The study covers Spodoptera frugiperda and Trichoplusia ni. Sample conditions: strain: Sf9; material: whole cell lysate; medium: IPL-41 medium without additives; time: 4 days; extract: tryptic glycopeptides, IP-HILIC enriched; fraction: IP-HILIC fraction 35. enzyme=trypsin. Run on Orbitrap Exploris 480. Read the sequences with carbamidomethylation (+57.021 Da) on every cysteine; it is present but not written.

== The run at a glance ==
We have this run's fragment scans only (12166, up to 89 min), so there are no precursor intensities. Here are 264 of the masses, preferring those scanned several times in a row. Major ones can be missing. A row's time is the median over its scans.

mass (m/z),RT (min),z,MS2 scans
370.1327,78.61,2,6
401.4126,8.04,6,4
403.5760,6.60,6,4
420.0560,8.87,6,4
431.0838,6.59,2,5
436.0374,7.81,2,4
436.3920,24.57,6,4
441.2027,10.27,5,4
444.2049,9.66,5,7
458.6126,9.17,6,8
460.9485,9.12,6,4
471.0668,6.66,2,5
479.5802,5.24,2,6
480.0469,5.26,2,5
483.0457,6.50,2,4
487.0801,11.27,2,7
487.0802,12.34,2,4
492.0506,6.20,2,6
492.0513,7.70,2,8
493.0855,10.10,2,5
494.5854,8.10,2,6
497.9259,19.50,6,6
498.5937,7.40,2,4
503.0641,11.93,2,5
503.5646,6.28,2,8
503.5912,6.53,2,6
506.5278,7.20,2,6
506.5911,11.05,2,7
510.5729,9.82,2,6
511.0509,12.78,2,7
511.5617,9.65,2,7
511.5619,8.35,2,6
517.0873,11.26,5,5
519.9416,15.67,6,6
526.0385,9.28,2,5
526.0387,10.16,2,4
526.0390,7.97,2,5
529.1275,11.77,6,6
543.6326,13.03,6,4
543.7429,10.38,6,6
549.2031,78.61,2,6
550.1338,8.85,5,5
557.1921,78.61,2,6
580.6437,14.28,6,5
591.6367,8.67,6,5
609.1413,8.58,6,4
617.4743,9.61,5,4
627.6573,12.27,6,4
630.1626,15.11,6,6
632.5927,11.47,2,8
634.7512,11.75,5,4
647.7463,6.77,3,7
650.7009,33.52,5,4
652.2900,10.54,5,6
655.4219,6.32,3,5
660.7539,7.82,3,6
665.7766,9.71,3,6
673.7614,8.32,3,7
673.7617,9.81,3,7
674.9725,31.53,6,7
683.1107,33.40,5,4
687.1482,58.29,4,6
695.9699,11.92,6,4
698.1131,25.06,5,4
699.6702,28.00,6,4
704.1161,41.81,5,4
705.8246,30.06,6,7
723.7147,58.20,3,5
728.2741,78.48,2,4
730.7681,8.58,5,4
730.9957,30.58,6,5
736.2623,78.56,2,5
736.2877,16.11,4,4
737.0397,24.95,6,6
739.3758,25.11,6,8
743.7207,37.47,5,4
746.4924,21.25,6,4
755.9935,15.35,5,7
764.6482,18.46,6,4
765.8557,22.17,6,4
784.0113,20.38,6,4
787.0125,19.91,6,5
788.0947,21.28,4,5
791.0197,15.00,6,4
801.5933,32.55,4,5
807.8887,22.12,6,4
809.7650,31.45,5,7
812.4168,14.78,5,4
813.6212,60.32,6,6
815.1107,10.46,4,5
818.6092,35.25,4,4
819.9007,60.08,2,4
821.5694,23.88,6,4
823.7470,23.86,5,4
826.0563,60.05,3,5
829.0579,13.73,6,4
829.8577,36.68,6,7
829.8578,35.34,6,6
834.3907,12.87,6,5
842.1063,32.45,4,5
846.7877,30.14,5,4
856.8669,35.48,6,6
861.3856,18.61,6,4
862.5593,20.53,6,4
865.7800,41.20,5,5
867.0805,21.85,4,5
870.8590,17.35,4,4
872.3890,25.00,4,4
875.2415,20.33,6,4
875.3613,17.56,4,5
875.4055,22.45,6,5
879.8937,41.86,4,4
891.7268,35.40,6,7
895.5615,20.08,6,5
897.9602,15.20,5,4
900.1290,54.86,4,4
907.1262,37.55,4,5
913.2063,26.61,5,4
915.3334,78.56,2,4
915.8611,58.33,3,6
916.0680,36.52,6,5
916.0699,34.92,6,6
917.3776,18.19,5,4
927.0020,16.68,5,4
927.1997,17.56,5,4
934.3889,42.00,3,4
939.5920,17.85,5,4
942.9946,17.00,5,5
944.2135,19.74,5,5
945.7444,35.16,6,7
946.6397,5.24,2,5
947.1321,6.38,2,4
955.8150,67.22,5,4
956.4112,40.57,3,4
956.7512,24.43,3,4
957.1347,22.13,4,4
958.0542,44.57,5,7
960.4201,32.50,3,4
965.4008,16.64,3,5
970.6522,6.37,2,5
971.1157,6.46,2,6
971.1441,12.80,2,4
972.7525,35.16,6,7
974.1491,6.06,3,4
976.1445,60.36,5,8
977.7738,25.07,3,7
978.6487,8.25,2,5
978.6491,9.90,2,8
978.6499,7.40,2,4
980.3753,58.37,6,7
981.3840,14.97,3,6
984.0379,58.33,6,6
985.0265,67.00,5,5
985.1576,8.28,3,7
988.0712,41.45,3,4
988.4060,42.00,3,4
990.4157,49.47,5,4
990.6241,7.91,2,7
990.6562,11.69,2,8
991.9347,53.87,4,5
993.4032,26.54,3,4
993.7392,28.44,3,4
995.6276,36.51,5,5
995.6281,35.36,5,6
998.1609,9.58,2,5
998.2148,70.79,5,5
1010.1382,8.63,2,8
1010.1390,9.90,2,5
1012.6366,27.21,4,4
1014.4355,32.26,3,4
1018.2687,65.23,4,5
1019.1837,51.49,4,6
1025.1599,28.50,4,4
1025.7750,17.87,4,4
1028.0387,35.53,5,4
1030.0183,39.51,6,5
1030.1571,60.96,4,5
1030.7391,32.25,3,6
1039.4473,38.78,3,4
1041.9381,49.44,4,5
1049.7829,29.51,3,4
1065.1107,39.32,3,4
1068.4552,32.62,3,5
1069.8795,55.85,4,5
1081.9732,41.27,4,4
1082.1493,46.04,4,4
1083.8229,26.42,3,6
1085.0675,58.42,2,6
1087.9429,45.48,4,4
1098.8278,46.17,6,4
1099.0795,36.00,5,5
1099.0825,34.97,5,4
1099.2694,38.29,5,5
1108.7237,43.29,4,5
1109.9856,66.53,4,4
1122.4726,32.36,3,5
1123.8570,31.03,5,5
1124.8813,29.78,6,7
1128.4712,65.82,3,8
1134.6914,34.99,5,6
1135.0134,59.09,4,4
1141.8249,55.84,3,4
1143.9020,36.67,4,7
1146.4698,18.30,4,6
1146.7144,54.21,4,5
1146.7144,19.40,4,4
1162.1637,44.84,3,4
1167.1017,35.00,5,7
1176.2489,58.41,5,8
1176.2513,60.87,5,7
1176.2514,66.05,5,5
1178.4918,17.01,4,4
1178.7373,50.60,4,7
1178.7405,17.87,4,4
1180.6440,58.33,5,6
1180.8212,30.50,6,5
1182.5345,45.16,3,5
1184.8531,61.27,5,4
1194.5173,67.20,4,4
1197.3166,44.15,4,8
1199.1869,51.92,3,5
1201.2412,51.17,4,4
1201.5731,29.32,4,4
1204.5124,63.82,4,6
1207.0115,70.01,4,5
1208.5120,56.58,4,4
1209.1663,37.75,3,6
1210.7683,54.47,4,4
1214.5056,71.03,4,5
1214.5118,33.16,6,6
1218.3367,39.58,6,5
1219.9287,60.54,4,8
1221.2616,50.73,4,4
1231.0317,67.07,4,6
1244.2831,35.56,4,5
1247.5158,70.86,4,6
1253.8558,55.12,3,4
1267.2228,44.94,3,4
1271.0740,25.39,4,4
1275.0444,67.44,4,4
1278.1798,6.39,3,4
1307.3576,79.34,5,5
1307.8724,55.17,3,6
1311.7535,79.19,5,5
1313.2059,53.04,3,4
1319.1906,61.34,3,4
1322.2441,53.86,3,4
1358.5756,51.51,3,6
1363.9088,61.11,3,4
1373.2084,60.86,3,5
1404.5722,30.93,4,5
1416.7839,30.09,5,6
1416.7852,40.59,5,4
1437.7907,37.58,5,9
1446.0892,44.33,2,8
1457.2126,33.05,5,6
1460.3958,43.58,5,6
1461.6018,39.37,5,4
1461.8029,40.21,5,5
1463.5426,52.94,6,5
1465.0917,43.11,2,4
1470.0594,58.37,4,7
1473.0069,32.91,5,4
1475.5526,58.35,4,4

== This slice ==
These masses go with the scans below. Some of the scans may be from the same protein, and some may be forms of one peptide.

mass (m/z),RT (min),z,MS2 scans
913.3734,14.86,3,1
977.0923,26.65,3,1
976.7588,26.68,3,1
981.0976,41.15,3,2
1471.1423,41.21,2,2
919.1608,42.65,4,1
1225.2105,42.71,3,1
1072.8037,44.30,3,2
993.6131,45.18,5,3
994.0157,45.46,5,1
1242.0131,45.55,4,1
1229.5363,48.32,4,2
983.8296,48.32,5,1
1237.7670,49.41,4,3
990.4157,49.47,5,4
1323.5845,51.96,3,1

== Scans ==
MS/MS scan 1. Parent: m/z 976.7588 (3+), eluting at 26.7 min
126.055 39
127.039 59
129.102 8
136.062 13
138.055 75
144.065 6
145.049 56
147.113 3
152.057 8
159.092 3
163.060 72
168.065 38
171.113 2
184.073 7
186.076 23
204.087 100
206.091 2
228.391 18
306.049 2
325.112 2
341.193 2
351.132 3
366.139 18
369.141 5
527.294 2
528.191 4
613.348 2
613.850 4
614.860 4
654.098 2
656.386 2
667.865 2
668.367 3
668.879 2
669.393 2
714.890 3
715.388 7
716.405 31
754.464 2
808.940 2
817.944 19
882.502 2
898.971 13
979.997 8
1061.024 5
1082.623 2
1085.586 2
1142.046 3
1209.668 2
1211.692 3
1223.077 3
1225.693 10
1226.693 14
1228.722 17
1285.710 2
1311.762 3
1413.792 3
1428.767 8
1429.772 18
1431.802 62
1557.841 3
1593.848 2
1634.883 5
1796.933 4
Top candidate: N[+1702.5813]STGLLLSVHGK
P(correct): 90%
Peak annotations: 204.087 [oxonium HexNAc]; 138.055 [oxonium HexNAc fragment]; 168.065 [oxonium HexNAc-2H2O]; 186.076 [oxonium HexNAc-H2O]; 366.139 [oxonium HexHexNAc]; 1226.693 [Y0 isotope]; 1225.693 [Y0]; 129.102 [y1-H2O]; 1428.767 [Y1]; 184.073 [b2-H2O]; 144.065 [oxonium HexNAc fragment]; 528.191 [oxonium Hex2HexNAc]; 714.890 [Y1^2]; 147.113 [y1]; 527.294 [y5]; 613.348 [Y0^2]; 341.193 [y3]

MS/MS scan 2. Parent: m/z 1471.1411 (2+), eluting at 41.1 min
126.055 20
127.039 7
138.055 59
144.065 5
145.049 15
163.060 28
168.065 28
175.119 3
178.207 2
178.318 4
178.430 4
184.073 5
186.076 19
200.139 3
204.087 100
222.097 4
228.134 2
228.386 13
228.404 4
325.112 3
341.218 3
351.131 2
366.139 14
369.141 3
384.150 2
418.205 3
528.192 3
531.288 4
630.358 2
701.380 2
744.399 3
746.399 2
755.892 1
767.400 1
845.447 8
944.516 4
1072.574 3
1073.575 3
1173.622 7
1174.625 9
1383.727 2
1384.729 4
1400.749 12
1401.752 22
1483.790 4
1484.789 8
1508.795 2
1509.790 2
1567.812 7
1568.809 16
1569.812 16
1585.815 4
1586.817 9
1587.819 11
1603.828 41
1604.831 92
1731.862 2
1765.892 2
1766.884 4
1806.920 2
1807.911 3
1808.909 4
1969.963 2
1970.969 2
Top candidate: N[+1540.5285]ITQVTNVLNER
P(correct): 90%
Peak annotations: 204.087 [oxonium HexNAc]; 138.055 [oxonium HexNAc fragment]; 1603.828 [Y1]; 168.065 [oxonium HexNAc-2H2O]; 186.076 [oxonium HexNAc-H2O]; 366.139 [oxonium HexHexNAc]; 1400.749 [Y0]; 1174.625 [y10 isotope]; 845.447 [y7]; 1173.622 [y10]; 144.065 [oxonium HexNAc fragment]; 1808.909 [Y2 2nd isotope]; 531.288 [y4]; 944.516 [y8]; 1073.575 [y9 isotope]; 175.119 [y1]; 528.192 [oxonium Hex2HexNAc]; 418.205 [y3]; 1807.911 [Y2 isotope]; 1072.574 [y9]; 200.139 [a2]; 744.399 [y6]; 228.134 [b2]; 1806.920 [Y2]; 630.358 [y5]

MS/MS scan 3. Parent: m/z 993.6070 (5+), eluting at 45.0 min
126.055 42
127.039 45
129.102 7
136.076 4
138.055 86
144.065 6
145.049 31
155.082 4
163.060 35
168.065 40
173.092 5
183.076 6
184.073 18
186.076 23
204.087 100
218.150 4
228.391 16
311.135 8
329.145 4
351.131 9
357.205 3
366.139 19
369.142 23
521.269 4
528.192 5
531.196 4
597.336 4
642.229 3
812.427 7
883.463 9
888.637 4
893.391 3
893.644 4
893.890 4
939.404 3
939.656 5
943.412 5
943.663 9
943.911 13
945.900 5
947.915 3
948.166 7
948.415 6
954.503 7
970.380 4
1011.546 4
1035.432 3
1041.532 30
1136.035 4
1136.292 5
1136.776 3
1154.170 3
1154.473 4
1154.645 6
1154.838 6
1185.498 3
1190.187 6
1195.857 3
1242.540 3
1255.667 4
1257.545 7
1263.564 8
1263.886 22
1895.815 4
Top candidate: EAQGNCGTDADHDHDLGYLN[+1378.4757]M[+15.9949]TISAASQHEIAK
P(correct): 90%
Peak annotations: 204.087 [oxonium HexNAc]; 138.055 [oxonium HexNAc fragment]; 168.065 [oxonium HexNAc-2H2O]; 1041.532 [y10]; 186.076 [oxonium HexNAc-H2O]; 369.142 [b4-NH3]; 366.139 [oxonium HexHexNAc]; 883.463 [y8]; 311.135 [b3-H2O]; 1263.564 [Y1^3]; 129.102 [y1-H2O]; 812.427 [y7]; 954.503 [y9]; 948.166 [Y1^4 isotope]; 144.065 [oxonium HexNAc fragment]; 948.415 [Y1^4 2nd isotope]; 183.076 [b2-H2O]; 173.092 [a2]; 528.192 [oxonium Hex2HexNAc]; 521.269 [y10^2]; 1255.667 [y12]; 218.150 [y2]; 329.145 [b3]; 597.336 [y5]; 136.076 [immonium Y]; 1195.857 [Y0^3]; 642.229 [b6-H2O]; 947.915 [Y1^4]

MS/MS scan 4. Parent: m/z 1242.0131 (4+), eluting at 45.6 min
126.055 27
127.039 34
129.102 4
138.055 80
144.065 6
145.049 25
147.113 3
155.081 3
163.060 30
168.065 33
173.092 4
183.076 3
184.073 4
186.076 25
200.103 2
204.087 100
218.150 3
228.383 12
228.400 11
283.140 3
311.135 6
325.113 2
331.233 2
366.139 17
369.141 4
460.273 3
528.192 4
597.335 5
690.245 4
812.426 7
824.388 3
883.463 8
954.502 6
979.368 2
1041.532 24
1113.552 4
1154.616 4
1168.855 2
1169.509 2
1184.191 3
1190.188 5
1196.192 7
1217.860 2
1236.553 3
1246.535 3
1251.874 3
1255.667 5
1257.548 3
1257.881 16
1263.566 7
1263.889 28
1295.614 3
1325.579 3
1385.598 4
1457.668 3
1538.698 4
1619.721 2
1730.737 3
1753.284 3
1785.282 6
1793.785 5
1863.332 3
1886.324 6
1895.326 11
Top candidate: no peptide assigned

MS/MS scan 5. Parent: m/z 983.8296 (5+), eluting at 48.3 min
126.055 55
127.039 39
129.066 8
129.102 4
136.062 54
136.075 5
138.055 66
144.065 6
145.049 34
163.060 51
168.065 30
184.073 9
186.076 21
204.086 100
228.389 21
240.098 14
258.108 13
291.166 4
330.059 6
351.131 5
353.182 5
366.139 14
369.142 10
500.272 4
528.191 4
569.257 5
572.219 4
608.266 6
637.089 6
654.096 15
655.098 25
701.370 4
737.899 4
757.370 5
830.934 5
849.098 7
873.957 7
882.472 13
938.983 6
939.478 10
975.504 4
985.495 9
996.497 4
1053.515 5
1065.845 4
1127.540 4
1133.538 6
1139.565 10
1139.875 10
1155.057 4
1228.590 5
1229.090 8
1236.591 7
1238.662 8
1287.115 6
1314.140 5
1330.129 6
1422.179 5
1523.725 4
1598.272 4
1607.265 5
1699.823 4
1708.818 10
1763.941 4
Top candidate: none found

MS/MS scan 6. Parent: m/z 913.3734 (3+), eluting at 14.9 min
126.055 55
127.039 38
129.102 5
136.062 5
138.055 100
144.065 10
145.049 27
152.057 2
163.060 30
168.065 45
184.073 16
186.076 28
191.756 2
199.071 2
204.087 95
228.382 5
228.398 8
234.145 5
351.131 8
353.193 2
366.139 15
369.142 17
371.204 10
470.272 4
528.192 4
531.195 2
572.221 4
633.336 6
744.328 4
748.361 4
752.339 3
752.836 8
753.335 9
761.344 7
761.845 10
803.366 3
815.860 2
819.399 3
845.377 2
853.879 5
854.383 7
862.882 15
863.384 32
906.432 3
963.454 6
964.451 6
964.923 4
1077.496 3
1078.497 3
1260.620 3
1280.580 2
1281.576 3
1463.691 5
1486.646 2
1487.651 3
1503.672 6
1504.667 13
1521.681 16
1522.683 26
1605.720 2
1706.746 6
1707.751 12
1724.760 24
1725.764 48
Top candidate: ESLDN[+1216.4229]GSADYVHSK
P(correct): 90%
Peak annotations: 138.055 [oxonium HexNAc fragment]; 204.087 [oxonium HexNAc]; 1725.764 [Y1 isotope]; 168.065 [oxonium HexNAc-2H2O]; 186.076 [oxonium HexNAc-H2O]; 1522.683 [Y0 isotope]; 1724.760 [Y1]; 1521.681 [Y0]; 366.139 [oxonium HexHexNAc]; 862.882 [Y1^2]; 761.845 [Y0^2 isotope]; 371.204 [y3]; 144.065 [oxonium HexNAc fragment]; 761.344 [Y0^2]; 633.336 [y5]; 964.451 [y9 isotope]; 963.454 [y9]; 129.102 [y1-H2O]; 234.145 [y2]; 528.192 [oxonium Hex2HexNAc]; 748.361 [y6]; 470.272 [y4]; 819.399 [y7]; 906.432 [y8]; 1078.497 [y10 isotope]; 1077.496 [y10]; 353.193 [y3-H2O]; 199.071 [b2-H2O]

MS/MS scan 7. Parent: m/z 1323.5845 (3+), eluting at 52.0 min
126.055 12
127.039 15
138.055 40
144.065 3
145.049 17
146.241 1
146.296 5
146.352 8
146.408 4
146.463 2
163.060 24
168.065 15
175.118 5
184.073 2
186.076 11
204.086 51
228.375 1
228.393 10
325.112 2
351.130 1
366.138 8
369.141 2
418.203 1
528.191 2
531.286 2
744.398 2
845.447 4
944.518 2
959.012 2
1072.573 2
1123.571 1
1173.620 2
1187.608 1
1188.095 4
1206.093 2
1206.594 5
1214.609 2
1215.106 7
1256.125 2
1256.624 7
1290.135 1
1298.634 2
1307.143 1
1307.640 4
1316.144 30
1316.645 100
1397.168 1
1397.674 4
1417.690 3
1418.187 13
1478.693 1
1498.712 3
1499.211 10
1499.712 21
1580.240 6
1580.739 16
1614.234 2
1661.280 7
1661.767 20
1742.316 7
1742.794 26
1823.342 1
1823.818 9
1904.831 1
Top candidate: AADEAEEGVRN[+1540.5285]ITQVTNVLNER
P(correct): 90%
Peak annotations: 204.086 [oxonium HexNAc]; 138.055 [oxonium HexNAc fragment]; 1316.144 [Y1^2]; 168.065 [oxonium HexNAc-2H2O]; 186.076 [oxonium HexNAc-H2O]; 366.138 [oxonium HexHexNAc]; 1215.106 [Y0^2 isotope]; 175.118 [y1]; 845.447 [y7]; 144.065 [oxonium HexNAc fragment]; 1417.690 [Y2^2]; 1498.712 [Y3^2]; 1214.609 [Y0^2]; 1173.620 [y10]; 531.286 [y4]; 369.141 [b4-H2O]; 744.398 [y6]; 944.518 [y8]; 1072.573 [y9]; 528.191 [oxonium Hex2HexNAc]; 418.203 [y3]

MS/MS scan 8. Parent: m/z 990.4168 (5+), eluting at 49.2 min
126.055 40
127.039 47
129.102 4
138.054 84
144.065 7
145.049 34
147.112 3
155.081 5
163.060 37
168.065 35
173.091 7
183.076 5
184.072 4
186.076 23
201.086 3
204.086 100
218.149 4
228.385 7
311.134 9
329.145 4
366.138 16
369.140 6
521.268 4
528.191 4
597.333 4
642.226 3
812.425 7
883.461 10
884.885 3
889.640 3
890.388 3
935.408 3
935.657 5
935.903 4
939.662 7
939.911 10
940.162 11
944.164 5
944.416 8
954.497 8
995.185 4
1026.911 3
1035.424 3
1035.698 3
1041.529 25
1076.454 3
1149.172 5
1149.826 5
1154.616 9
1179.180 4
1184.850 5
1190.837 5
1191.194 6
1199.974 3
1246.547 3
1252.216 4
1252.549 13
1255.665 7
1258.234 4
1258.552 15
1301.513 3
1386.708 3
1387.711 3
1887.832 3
Top candidate: no confident match

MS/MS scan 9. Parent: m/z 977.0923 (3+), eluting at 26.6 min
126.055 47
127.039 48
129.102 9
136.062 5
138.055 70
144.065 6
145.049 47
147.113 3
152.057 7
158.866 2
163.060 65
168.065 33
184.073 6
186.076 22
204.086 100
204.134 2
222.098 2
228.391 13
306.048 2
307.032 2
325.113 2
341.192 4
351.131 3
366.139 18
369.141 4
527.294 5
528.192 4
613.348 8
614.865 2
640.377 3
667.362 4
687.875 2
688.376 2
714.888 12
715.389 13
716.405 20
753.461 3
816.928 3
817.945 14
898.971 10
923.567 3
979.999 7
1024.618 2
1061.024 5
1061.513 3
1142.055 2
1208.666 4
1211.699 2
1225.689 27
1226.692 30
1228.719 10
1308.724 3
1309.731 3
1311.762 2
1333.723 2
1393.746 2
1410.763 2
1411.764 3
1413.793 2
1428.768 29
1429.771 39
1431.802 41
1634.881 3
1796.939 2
Top candidate: N[+1702.5813]STGLLLSVHGK selected as M+1
P(correct): 90%
Peak annotations: 204.086 [oxonium HexNAc]; 138.055 [oxonium HexNAc fragment]; 1429.771 [Y1 isotope]; 168.065 [oxonium HexNAc-2H2O]; 1226.692 [Y0 isotope]; 1428.768 [Y1]; 1225.689 [Y0]; 186.076 [oxonium HexNAc-H2O]; 366.139 [oxonium HexHexNAc]; 715.389 [Y1^2 isotope]; 714.888 [Y1^2]; 129.102 [y1-H2O]; 613.348 [Y0^2]; 184.073 [b2-H2O]; 144.065 [oxonium HexNAc fragment]; 527.294 [y5]; 528.192 [oxonium Hex2HexNAc]; 341.192 [y3]; 753.461 [y7]; 640.377 [y6]; 147.113 [y1]; 923.567 [y9]; 204.134 [y2]; 1024.618 [y10]

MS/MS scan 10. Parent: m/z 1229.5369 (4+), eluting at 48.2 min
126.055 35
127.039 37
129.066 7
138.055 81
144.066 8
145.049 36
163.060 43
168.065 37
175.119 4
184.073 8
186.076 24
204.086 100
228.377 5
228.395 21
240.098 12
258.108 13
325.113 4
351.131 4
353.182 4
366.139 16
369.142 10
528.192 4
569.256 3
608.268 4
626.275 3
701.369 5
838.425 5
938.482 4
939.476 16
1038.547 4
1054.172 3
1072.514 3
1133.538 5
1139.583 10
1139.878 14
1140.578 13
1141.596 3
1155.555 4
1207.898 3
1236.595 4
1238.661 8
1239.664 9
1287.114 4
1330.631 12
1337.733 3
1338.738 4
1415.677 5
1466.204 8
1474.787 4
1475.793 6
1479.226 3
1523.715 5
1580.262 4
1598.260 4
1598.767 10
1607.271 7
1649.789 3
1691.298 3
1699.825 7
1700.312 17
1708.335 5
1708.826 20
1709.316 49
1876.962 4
Top candidate: no peptide assigned

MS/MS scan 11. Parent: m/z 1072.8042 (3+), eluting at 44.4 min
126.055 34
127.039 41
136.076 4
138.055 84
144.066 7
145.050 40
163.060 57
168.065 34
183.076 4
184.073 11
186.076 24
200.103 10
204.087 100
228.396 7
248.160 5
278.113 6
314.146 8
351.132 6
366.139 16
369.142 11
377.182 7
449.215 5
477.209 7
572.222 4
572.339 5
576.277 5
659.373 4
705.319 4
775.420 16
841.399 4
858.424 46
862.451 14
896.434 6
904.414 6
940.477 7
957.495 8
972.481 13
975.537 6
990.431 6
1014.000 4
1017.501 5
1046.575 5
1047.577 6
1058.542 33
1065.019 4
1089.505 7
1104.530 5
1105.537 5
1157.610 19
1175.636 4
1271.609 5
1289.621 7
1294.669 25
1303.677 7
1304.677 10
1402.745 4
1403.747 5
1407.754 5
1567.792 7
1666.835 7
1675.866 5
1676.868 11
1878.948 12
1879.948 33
Top candidate: AQNYVEQALSPN[+1540.5285]LTK
P(correct): 90%
Peak annotations: 204.087 [oxonium HexNAc]; 138.055 [oxonium HexNAc fragment]; 168.065 [oxonium HexNAc-2H2O]; 186.076 [oxonium HexNAc-H2O]; 366.139 [oxonium HexHexNAc]; 1878.948 [Y1]; 200.103 [b2]; 314.146 [b3]; 377.182 [internal-NYV]; 477.209 [b4]; 144.066 [oxonium HexNAc fragment]; 904.414 [b8]; 1017.501 [b9]; 248.160 [y2]; 1105.537 [b10 isotope]; 449.215 [a4]; 1675.866 [Y0]; 1104.530 [b10]; 572.339 [y5]; 576.277 [b5]; 659.373 [y6]; 183.076 [b2-NH3]; 705.319 [b6]; 136.076 [immonium Y]

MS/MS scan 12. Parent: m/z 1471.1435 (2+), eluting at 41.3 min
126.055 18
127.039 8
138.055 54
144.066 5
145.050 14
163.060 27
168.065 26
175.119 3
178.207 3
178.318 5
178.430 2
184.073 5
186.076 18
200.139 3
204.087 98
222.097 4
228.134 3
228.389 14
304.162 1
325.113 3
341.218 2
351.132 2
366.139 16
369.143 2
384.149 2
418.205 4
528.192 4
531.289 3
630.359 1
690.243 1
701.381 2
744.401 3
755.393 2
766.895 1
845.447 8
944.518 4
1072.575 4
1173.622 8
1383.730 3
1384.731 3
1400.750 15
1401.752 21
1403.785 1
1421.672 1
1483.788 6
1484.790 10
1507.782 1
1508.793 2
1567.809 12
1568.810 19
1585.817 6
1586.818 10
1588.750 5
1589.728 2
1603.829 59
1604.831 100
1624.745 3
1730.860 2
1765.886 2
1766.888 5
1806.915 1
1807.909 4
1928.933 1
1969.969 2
Top candidate: N[+1540.5285]ITQVTNVLNER
P(correct): 90%
Peak annotations: 1604.831 [Y1 isotope]; 204.087 [oxonium HexNAc]; 1603.829 [Y1]; 138.055 [oxonium HexNAc fragment]; 168.065 [oxonium HexNAc-2H2O]; 1401.752 [Y0 isotope]; 186.076 [oxonium HexNAc-H2O]; 366.139 [oxonium HexHexNAc]; 1400.750 [Y0]; 1173.622 [y10]; 845.447 [y7]; 144.066 [oxonium HexNAc fragment]; 528.192 [oxonium Hex2HexNAc]; 944.518 [y8]; 1072.575 [y9]; 418.205 [y3]; 175.119 [y1]; 531.289 [y4]; 228.134 [b2]; 744.401 [y6]; 200.139 [a2]; 630.359 [y5]; 1806.915 [Y2]; 304.162 [y2]

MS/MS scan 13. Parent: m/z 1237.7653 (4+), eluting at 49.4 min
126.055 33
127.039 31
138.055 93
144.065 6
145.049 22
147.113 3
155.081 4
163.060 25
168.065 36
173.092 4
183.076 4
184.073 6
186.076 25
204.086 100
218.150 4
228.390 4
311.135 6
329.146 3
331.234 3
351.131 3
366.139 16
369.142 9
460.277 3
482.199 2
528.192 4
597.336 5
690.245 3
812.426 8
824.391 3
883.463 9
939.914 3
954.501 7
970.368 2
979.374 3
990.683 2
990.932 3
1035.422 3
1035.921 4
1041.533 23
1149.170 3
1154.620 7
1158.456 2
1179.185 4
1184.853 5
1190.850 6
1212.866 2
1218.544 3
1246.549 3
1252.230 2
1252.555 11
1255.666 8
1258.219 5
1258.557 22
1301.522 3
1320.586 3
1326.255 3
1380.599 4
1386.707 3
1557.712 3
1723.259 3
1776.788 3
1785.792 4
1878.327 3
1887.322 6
Top candidate: no reliable match

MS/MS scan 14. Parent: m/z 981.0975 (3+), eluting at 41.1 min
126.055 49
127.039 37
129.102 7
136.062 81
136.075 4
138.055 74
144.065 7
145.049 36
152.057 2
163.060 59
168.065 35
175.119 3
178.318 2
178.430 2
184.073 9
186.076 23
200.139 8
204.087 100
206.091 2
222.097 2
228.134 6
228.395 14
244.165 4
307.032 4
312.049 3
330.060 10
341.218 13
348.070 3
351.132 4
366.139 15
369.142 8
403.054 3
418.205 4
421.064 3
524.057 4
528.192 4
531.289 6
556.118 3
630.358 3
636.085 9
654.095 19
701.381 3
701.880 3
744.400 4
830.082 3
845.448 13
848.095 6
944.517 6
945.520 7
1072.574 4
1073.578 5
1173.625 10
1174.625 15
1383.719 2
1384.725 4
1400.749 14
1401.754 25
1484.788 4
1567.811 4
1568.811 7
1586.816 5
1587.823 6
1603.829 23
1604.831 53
Top candidate: N[+1540.5285]ITQVTNVLNER
P(correct): 90%
Peak annotations: 204.087 [oxonium HexNAc]; 138.055 [oxonium HexNAc fragment]; 168.065 [oxonium HexNAc-2H2O]; 186.076 [oxonium HexNAc-H2O]; 1603.829 [Y1]; 366.139 [oxonium HexHexNAc]; 1400.749 [Y0]; 845.448 [y7]; 1173.625 [y10]; 200.139 [a2]; 144.065 [oxonium HexNAc fragment]; 945.520 [y8 isotope]; 228.134 [b2]; 944.517 [y8]; 531.289 [y4]; 1073.578 [y9 isotope]; 1072.574 [y9]; 744.400 [y6]; 418.205 [y3]; 528.192 [oxonium Hex2HexNAc]; 175.119 [y1]; 630.358 [y5]

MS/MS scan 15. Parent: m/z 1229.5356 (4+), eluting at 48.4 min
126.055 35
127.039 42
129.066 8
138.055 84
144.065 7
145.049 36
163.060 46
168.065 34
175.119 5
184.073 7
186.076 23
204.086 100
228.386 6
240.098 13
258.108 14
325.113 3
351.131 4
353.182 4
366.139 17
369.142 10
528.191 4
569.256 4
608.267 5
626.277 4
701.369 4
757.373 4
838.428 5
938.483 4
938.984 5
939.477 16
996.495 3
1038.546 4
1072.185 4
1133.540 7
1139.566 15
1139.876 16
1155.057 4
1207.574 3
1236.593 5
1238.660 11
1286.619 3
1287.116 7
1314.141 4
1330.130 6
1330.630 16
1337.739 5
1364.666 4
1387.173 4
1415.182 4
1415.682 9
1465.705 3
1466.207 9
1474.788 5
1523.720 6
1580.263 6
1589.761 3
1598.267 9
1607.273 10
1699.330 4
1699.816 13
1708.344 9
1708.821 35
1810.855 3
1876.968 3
Top candidate: no reliable match

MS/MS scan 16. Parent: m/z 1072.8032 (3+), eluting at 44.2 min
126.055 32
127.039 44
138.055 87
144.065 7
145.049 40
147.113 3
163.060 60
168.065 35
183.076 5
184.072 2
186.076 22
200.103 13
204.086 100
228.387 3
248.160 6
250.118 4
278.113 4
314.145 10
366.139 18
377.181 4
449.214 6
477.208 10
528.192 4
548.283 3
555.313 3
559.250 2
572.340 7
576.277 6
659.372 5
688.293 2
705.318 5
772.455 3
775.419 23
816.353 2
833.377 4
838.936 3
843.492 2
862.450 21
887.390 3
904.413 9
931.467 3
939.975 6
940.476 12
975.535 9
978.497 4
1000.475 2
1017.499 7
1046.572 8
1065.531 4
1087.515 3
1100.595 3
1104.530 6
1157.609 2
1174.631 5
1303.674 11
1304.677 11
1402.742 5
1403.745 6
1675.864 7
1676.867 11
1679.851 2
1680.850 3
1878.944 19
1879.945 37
Top candidate: AQNYVEQALSPN[+1540.5285]LTK
P(correct): 90%
Peak annotations: 204.086 [oxonium HexNAc]; 138.055 [oxonium HexNAc fragment]; 1879.945 [Y1 isotope]; 168.065 [oxonium HexNAc-2H2O]; 186.076 [oxonium HexNAc-H2O]; 1878.944 [Y1]; 366.139 [oxonium HexHexNAc]; 200.103 [b2]; 940.476 [Y1^2 isotope]; 1676.867 [Y0 isotope]; 314.145 [b3]; 477.208 [b4]; 904.413 [b8]; 1675.864 [Y0]; 1017.499 [b9]; 144.065 [oxonium HexNAc fragment]; 572.340 [y5]; 576.277 [b5]; 248.160 [y2]; 1104.530 [b10]; 939.975 [Y1^2]; 449.214 [a4]; 705.318 [b6]; 659.372 [y6]; 183.076 [b2-NH3]; 377.181 [internal-NYV]; 833.377 [b7]; 528.192 [oxonium Hex2HexNAc]; 278.113 [internal-NY]; 250.118 [internal-NY-CO]; 887.390 [b8-NH3]; 1100.595 [y10]; 555.313 [y5-NH3]; 147.113 [y1]; 772.455 [y7]; 548.283 [a5]; 1000.475 [b9-NH3]; 559.250 [b5-NH3]; 688.293 [b6-NH3]; 816.353 [b7-NH3]; 843.492 [y8]

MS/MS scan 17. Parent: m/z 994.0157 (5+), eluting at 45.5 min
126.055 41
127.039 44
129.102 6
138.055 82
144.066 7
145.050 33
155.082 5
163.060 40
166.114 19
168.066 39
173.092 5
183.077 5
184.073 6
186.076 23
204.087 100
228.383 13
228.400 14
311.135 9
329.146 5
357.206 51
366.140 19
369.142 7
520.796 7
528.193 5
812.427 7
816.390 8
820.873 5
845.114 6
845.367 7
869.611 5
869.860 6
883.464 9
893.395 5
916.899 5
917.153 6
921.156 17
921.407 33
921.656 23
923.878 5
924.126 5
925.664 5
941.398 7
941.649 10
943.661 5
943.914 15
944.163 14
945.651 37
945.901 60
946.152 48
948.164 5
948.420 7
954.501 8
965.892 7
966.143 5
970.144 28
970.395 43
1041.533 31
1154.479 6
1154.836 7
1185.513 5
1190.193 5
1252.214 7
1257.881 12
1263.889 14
Top candidate: no peptide assigned

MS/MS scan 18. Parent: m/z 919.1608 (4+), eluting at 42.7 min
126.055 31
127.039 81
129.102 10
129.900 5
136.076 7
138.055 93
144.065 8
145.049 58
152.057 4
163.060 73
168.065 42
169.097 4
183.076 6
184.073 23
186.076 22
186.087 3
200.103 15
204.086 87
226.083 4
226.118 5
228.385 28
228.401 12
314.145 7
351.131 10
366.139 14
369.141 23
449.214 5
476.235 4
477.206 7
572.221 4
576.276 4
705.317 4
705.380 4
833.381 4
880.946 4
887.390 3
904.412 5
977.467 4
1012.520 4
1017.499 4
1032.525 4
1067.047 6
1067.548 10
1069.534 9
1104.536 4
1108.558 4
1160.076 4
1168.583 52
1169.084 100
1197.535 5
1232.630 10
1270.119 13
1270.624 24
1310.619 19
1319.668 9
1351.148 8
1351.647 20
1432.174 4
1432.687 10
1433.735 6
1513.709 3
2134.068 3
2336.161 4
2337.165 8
Top candidate: AQNYVEQALSPN[+1540.5285]LTKAEEK
P(correct): 90%
Peak annotations: 1169.084 [Y1^2 isotope]; 138.055 [oxonium HexNAc fragment]; 204.086 [oxonium HexNAc]; 1168.583 [Y1^2]; 168.065 [oxonium HexNAc-2H2O]; 1270.624 [Y2^2 isotope]; 186.076 [oxonium HexNAc-H2O]; 1351.647 [Y3^2 isotope]; 200.103 [b2]; 366.139 [oxonium HexHexNAc]; 1270.119 [Y2^2]; 1432.687 [Y4^2 isotope]; 1067.548 [Y0^2 isotope]; 129.102 [y1-H2O]; 144.065 [oxonium HexNAc fragment]; 2337.165 [Y1 isotope]; 1351.148 [Y3^2]; 136.076 [immonium Y]; 477.206 [b4]; 314.145 [b3]; 1067.047 [Y0^2]; 183.076 [b2-NH3]; 904.412 [b8]; 449.214 [a4]; 1017.499 [b9]; 576.276 [b5]; 476.235 [y4]; 705.380 [y6]; 833.381 [b7]; 1012.520 [y9-NH3]; 705.317 [b6]; 1104.536 [b10]; 2336.161 [Y1]; 1432.174 [Y4^2]; 887.390 [b8-NH3]

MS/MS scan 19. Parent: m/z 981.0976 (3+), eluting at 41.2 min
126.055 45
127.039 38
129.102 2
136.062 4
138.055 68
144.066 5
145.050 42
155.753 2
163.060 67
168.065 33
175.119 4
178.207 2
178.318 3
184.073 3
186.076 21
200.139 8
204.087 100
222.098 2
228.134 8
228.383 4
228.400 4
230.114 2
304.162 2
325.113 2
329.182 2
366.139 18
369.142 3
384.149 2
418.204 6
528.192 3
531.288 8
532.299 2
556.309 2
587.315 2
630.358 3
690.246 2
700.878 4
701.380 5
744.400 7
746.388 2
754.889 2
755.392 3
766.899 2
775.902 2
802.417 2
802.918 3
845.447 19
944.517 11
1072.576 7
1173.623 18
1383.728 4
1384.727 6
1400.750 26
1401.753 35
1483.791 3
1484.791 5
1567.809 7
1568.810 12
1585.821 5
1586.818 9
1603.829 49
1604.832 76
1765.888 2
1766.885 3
Top candidate: N[+1540.5285]ITQVTNVLNER
P(correct): 90%
Peak annotations: 204.087 [oxonium HexNAc]; 1604.832 [Y1 isotope]; 138.055 [oxonium HexNAc fragment]; 1603.829 [Y1]; 1401.753 [Y0 isotope]; 168.065 [oxonium HexNAc-2H2O]; 1400.750 [Y0]; 186.076 [oxonium HexNAc-H2O]; 845.447 [y7]; 366.139 [oxonium HexHexNAc]; 1173.623 [y10]; 944.517 [y8]; 200.139 [a2]; 531.288 [y4]; 228.134 [b2]; 1072.576 [y9]; 744.400 [y6]; 418.204 [y3]; 144.066 [oxonium HexNAc fragment]; 701.380 [Y0^2 isotope]; 700.878 [Y0^2]; 175.119 [y1]; 528.192 [oxonium Hex2HexNAc]; 802.918 [Y1^2 isotope]; 630.358 [y5]; 329.182 [b3]; 802.417 [Y1^2]; 230.114 [internal-TQ]; 556.309 [b5]; 587.315 [y10^2]; 304.162 [y2]

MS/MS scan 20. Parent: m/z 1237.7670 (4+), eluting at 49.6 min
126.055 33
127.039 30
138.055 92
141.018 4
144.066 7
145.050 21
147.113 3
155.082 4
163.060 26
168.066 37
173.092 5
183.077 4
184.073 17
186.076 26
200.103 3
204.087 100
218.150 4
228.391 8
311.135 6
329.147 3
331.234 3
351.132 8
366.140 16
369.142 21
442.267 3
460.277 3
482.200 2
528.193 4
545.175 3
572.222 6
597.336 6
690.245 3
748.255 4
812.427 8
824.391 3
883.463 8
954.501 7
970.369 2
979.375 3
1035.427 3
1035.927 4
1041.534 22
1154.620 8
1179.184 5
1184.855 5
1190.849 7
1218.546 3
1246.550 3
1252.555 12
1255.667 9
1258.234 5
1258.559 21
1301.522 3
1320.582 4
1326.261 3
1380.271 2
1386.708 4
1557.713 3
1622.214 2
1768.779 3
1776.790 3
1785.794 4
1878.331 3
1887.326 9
Top candidate: unknown

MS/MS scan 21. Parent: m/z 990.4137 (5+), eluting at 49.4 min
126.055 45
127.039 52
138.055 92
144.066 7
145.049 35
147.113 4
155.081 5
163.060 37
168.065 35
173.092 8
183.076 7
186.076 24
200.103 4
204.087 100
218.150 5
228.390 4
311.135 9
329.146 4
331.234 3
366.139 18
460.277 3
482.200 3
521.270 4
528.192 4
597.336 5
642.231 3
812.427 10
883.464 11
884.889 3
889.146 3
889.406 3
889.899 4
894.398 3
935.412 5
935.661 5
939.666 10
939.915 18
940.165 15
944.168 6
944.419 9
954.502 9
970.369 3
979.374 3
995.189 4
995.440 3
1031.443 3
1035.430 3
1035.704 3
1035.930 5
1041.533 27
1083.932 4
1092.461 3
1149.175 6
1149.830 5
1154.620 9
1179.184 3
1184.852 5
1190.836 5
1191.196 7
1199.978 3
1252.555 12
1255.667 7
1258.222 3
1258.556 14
Top candidate: none found

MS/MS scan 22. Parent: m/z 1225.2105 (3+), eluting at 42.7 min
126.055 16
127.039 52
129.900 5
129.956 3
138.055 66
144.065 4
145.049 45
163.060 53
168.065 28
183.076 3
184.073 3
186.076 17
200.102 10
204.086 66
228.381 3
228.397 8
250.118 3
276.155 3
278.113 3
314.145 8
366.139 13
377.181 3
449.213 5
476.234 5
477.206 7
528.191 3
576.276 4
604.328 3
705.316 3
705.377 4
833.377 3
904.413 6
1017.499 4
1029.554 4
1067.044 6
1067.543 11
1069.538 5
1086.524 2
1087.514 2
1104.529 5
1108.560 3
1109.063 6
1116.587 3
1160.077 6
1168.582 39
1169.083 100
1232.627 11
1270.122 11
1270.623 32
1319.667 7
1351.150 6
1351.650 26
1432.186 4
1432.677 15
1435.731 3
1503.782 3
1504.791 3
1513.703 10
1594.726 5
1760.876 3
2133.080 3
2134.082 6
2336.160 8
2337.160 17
Top candidate: AQNYVEQALSPN[+1540.5285]LTKAEEK
P(correct): 90%
Peak annotations: 1169.083 [Y1^2 isotope]; 138.055 [oxonium HexNAc fragment]; 204.086 [oxonium HexNAc]; 1168.582 [Y1^2]; 168.065 [oxonium HexNAc-2H2O]; 186.076 [oxonium HexNAc-H2O]; 2337.160 [Y1 isotope]; 366.139 [oxonium HexHexNAc]; 1067.543 [Y0^2 isotope]; 1270.122 [Y2^2]; 200.102 [b2]; 314.145 [b3]; 2336.160 [Y1]; 477.206 [b4]; 1067.044 [Y0^2]; 2134.082 [Y0 isotope]; 1351.150 [Y3^2]; 904.413 [b8]; 449.213 [a4]; 476.234 [y4]; 1104.529 [b10]; 1017.499 [b9]; 144.065 [oxonium HexNAc fragment]; 705.377 [y6]; 576.276 [b5]; 1029.554 [y9]; 377.181 [internal-NYV]; 604.328 [y5]; 278.113 [internal-NY]; 528.191 [oxonium Hex2HexNAc]; 183.076 [b2-NH3]; 705.316 [b6]; 833.377 [b7]; 2133.080 [Y0]; 250.118 [internal-NY-CO]; 1116.587 [y10]; 276.155 [y2]; 1086.524 [b10-H2O]

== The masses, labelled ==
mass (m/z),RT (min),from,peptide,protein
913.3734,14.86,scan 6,ESLDN[+1216.4229]GSADYVHSK,Laminin subunit alpha isoform X1 (A0A9R0F4E5)
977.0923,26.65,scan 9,N[+1702.5813]STGLLLSVHGK selected as M+1,Laminin subunit alpha isoform X1 (A0A9R0F4E5)
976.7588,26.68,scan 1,N[+1702.5813]STGLLLSVHGK,Laminin subunit alpha isoform X1 (A0A9R0F4E5)
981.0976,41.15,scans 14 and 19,N[+1540.5285]ITQVTNVLNER,Laminin subunit alpha isoform X1 (A0A9R0F4E5)
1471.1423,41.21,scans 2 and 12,N[+1540.5285]ITQVTNVLNER,Laminin subunit alpha isoform X1 (A0A9R0F4E5)
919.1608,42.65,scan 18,AQNYVEQALSPN[+1540.5285]LTKAEEK,Laminin subunit alpha isoform X1 (A0A9R0F4E5)
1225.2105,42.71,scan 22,AQNYVEQALSPN[+1540.5285]LTKAEEK,Laminin subunit alpha isoform X1 (A0A9R0F4E5)
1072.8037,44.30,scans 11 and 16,AQNYVEQALSPN[+1540.5285]LTK,Laminin subunit alpha isoform X1 (A0A9R0F4E5)
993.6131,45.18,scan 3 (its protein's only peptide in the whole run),EAQGNCGTDADHDHDLGYLN[+1378.4757]M[+15.9949]TISAASQHEIAK,Ero1-like protein isoform X1 (A0A9R0D0L4) (rests on one peptide)
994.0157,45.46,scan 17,unknown,-
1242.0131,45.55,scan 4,unknown,-
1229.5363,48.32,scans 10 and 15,unknown,-
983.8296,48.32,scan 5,unknown,-
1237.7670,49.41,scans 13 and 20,unknown,-
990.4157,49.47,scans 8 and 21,unknown,-
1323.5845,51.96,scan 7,AADEAEEGVRN[+1540.5285]ITQVTNVLNER,Laminin subunit alpha isoform X1 (A0A9R0F4E5)

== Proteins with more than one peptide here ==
- Scans 1, 2, 6, 7, 9, 11, 12, 14, 16, 18, 19 and 22: 6 peptides of Laminin subunit alpha isoform X1 (LOC118263853, A0A9R0F4E5). These scans cover residues 2463-2484, 2502-2520, 2777-2790 and 3537-3548 of its 3680 residues.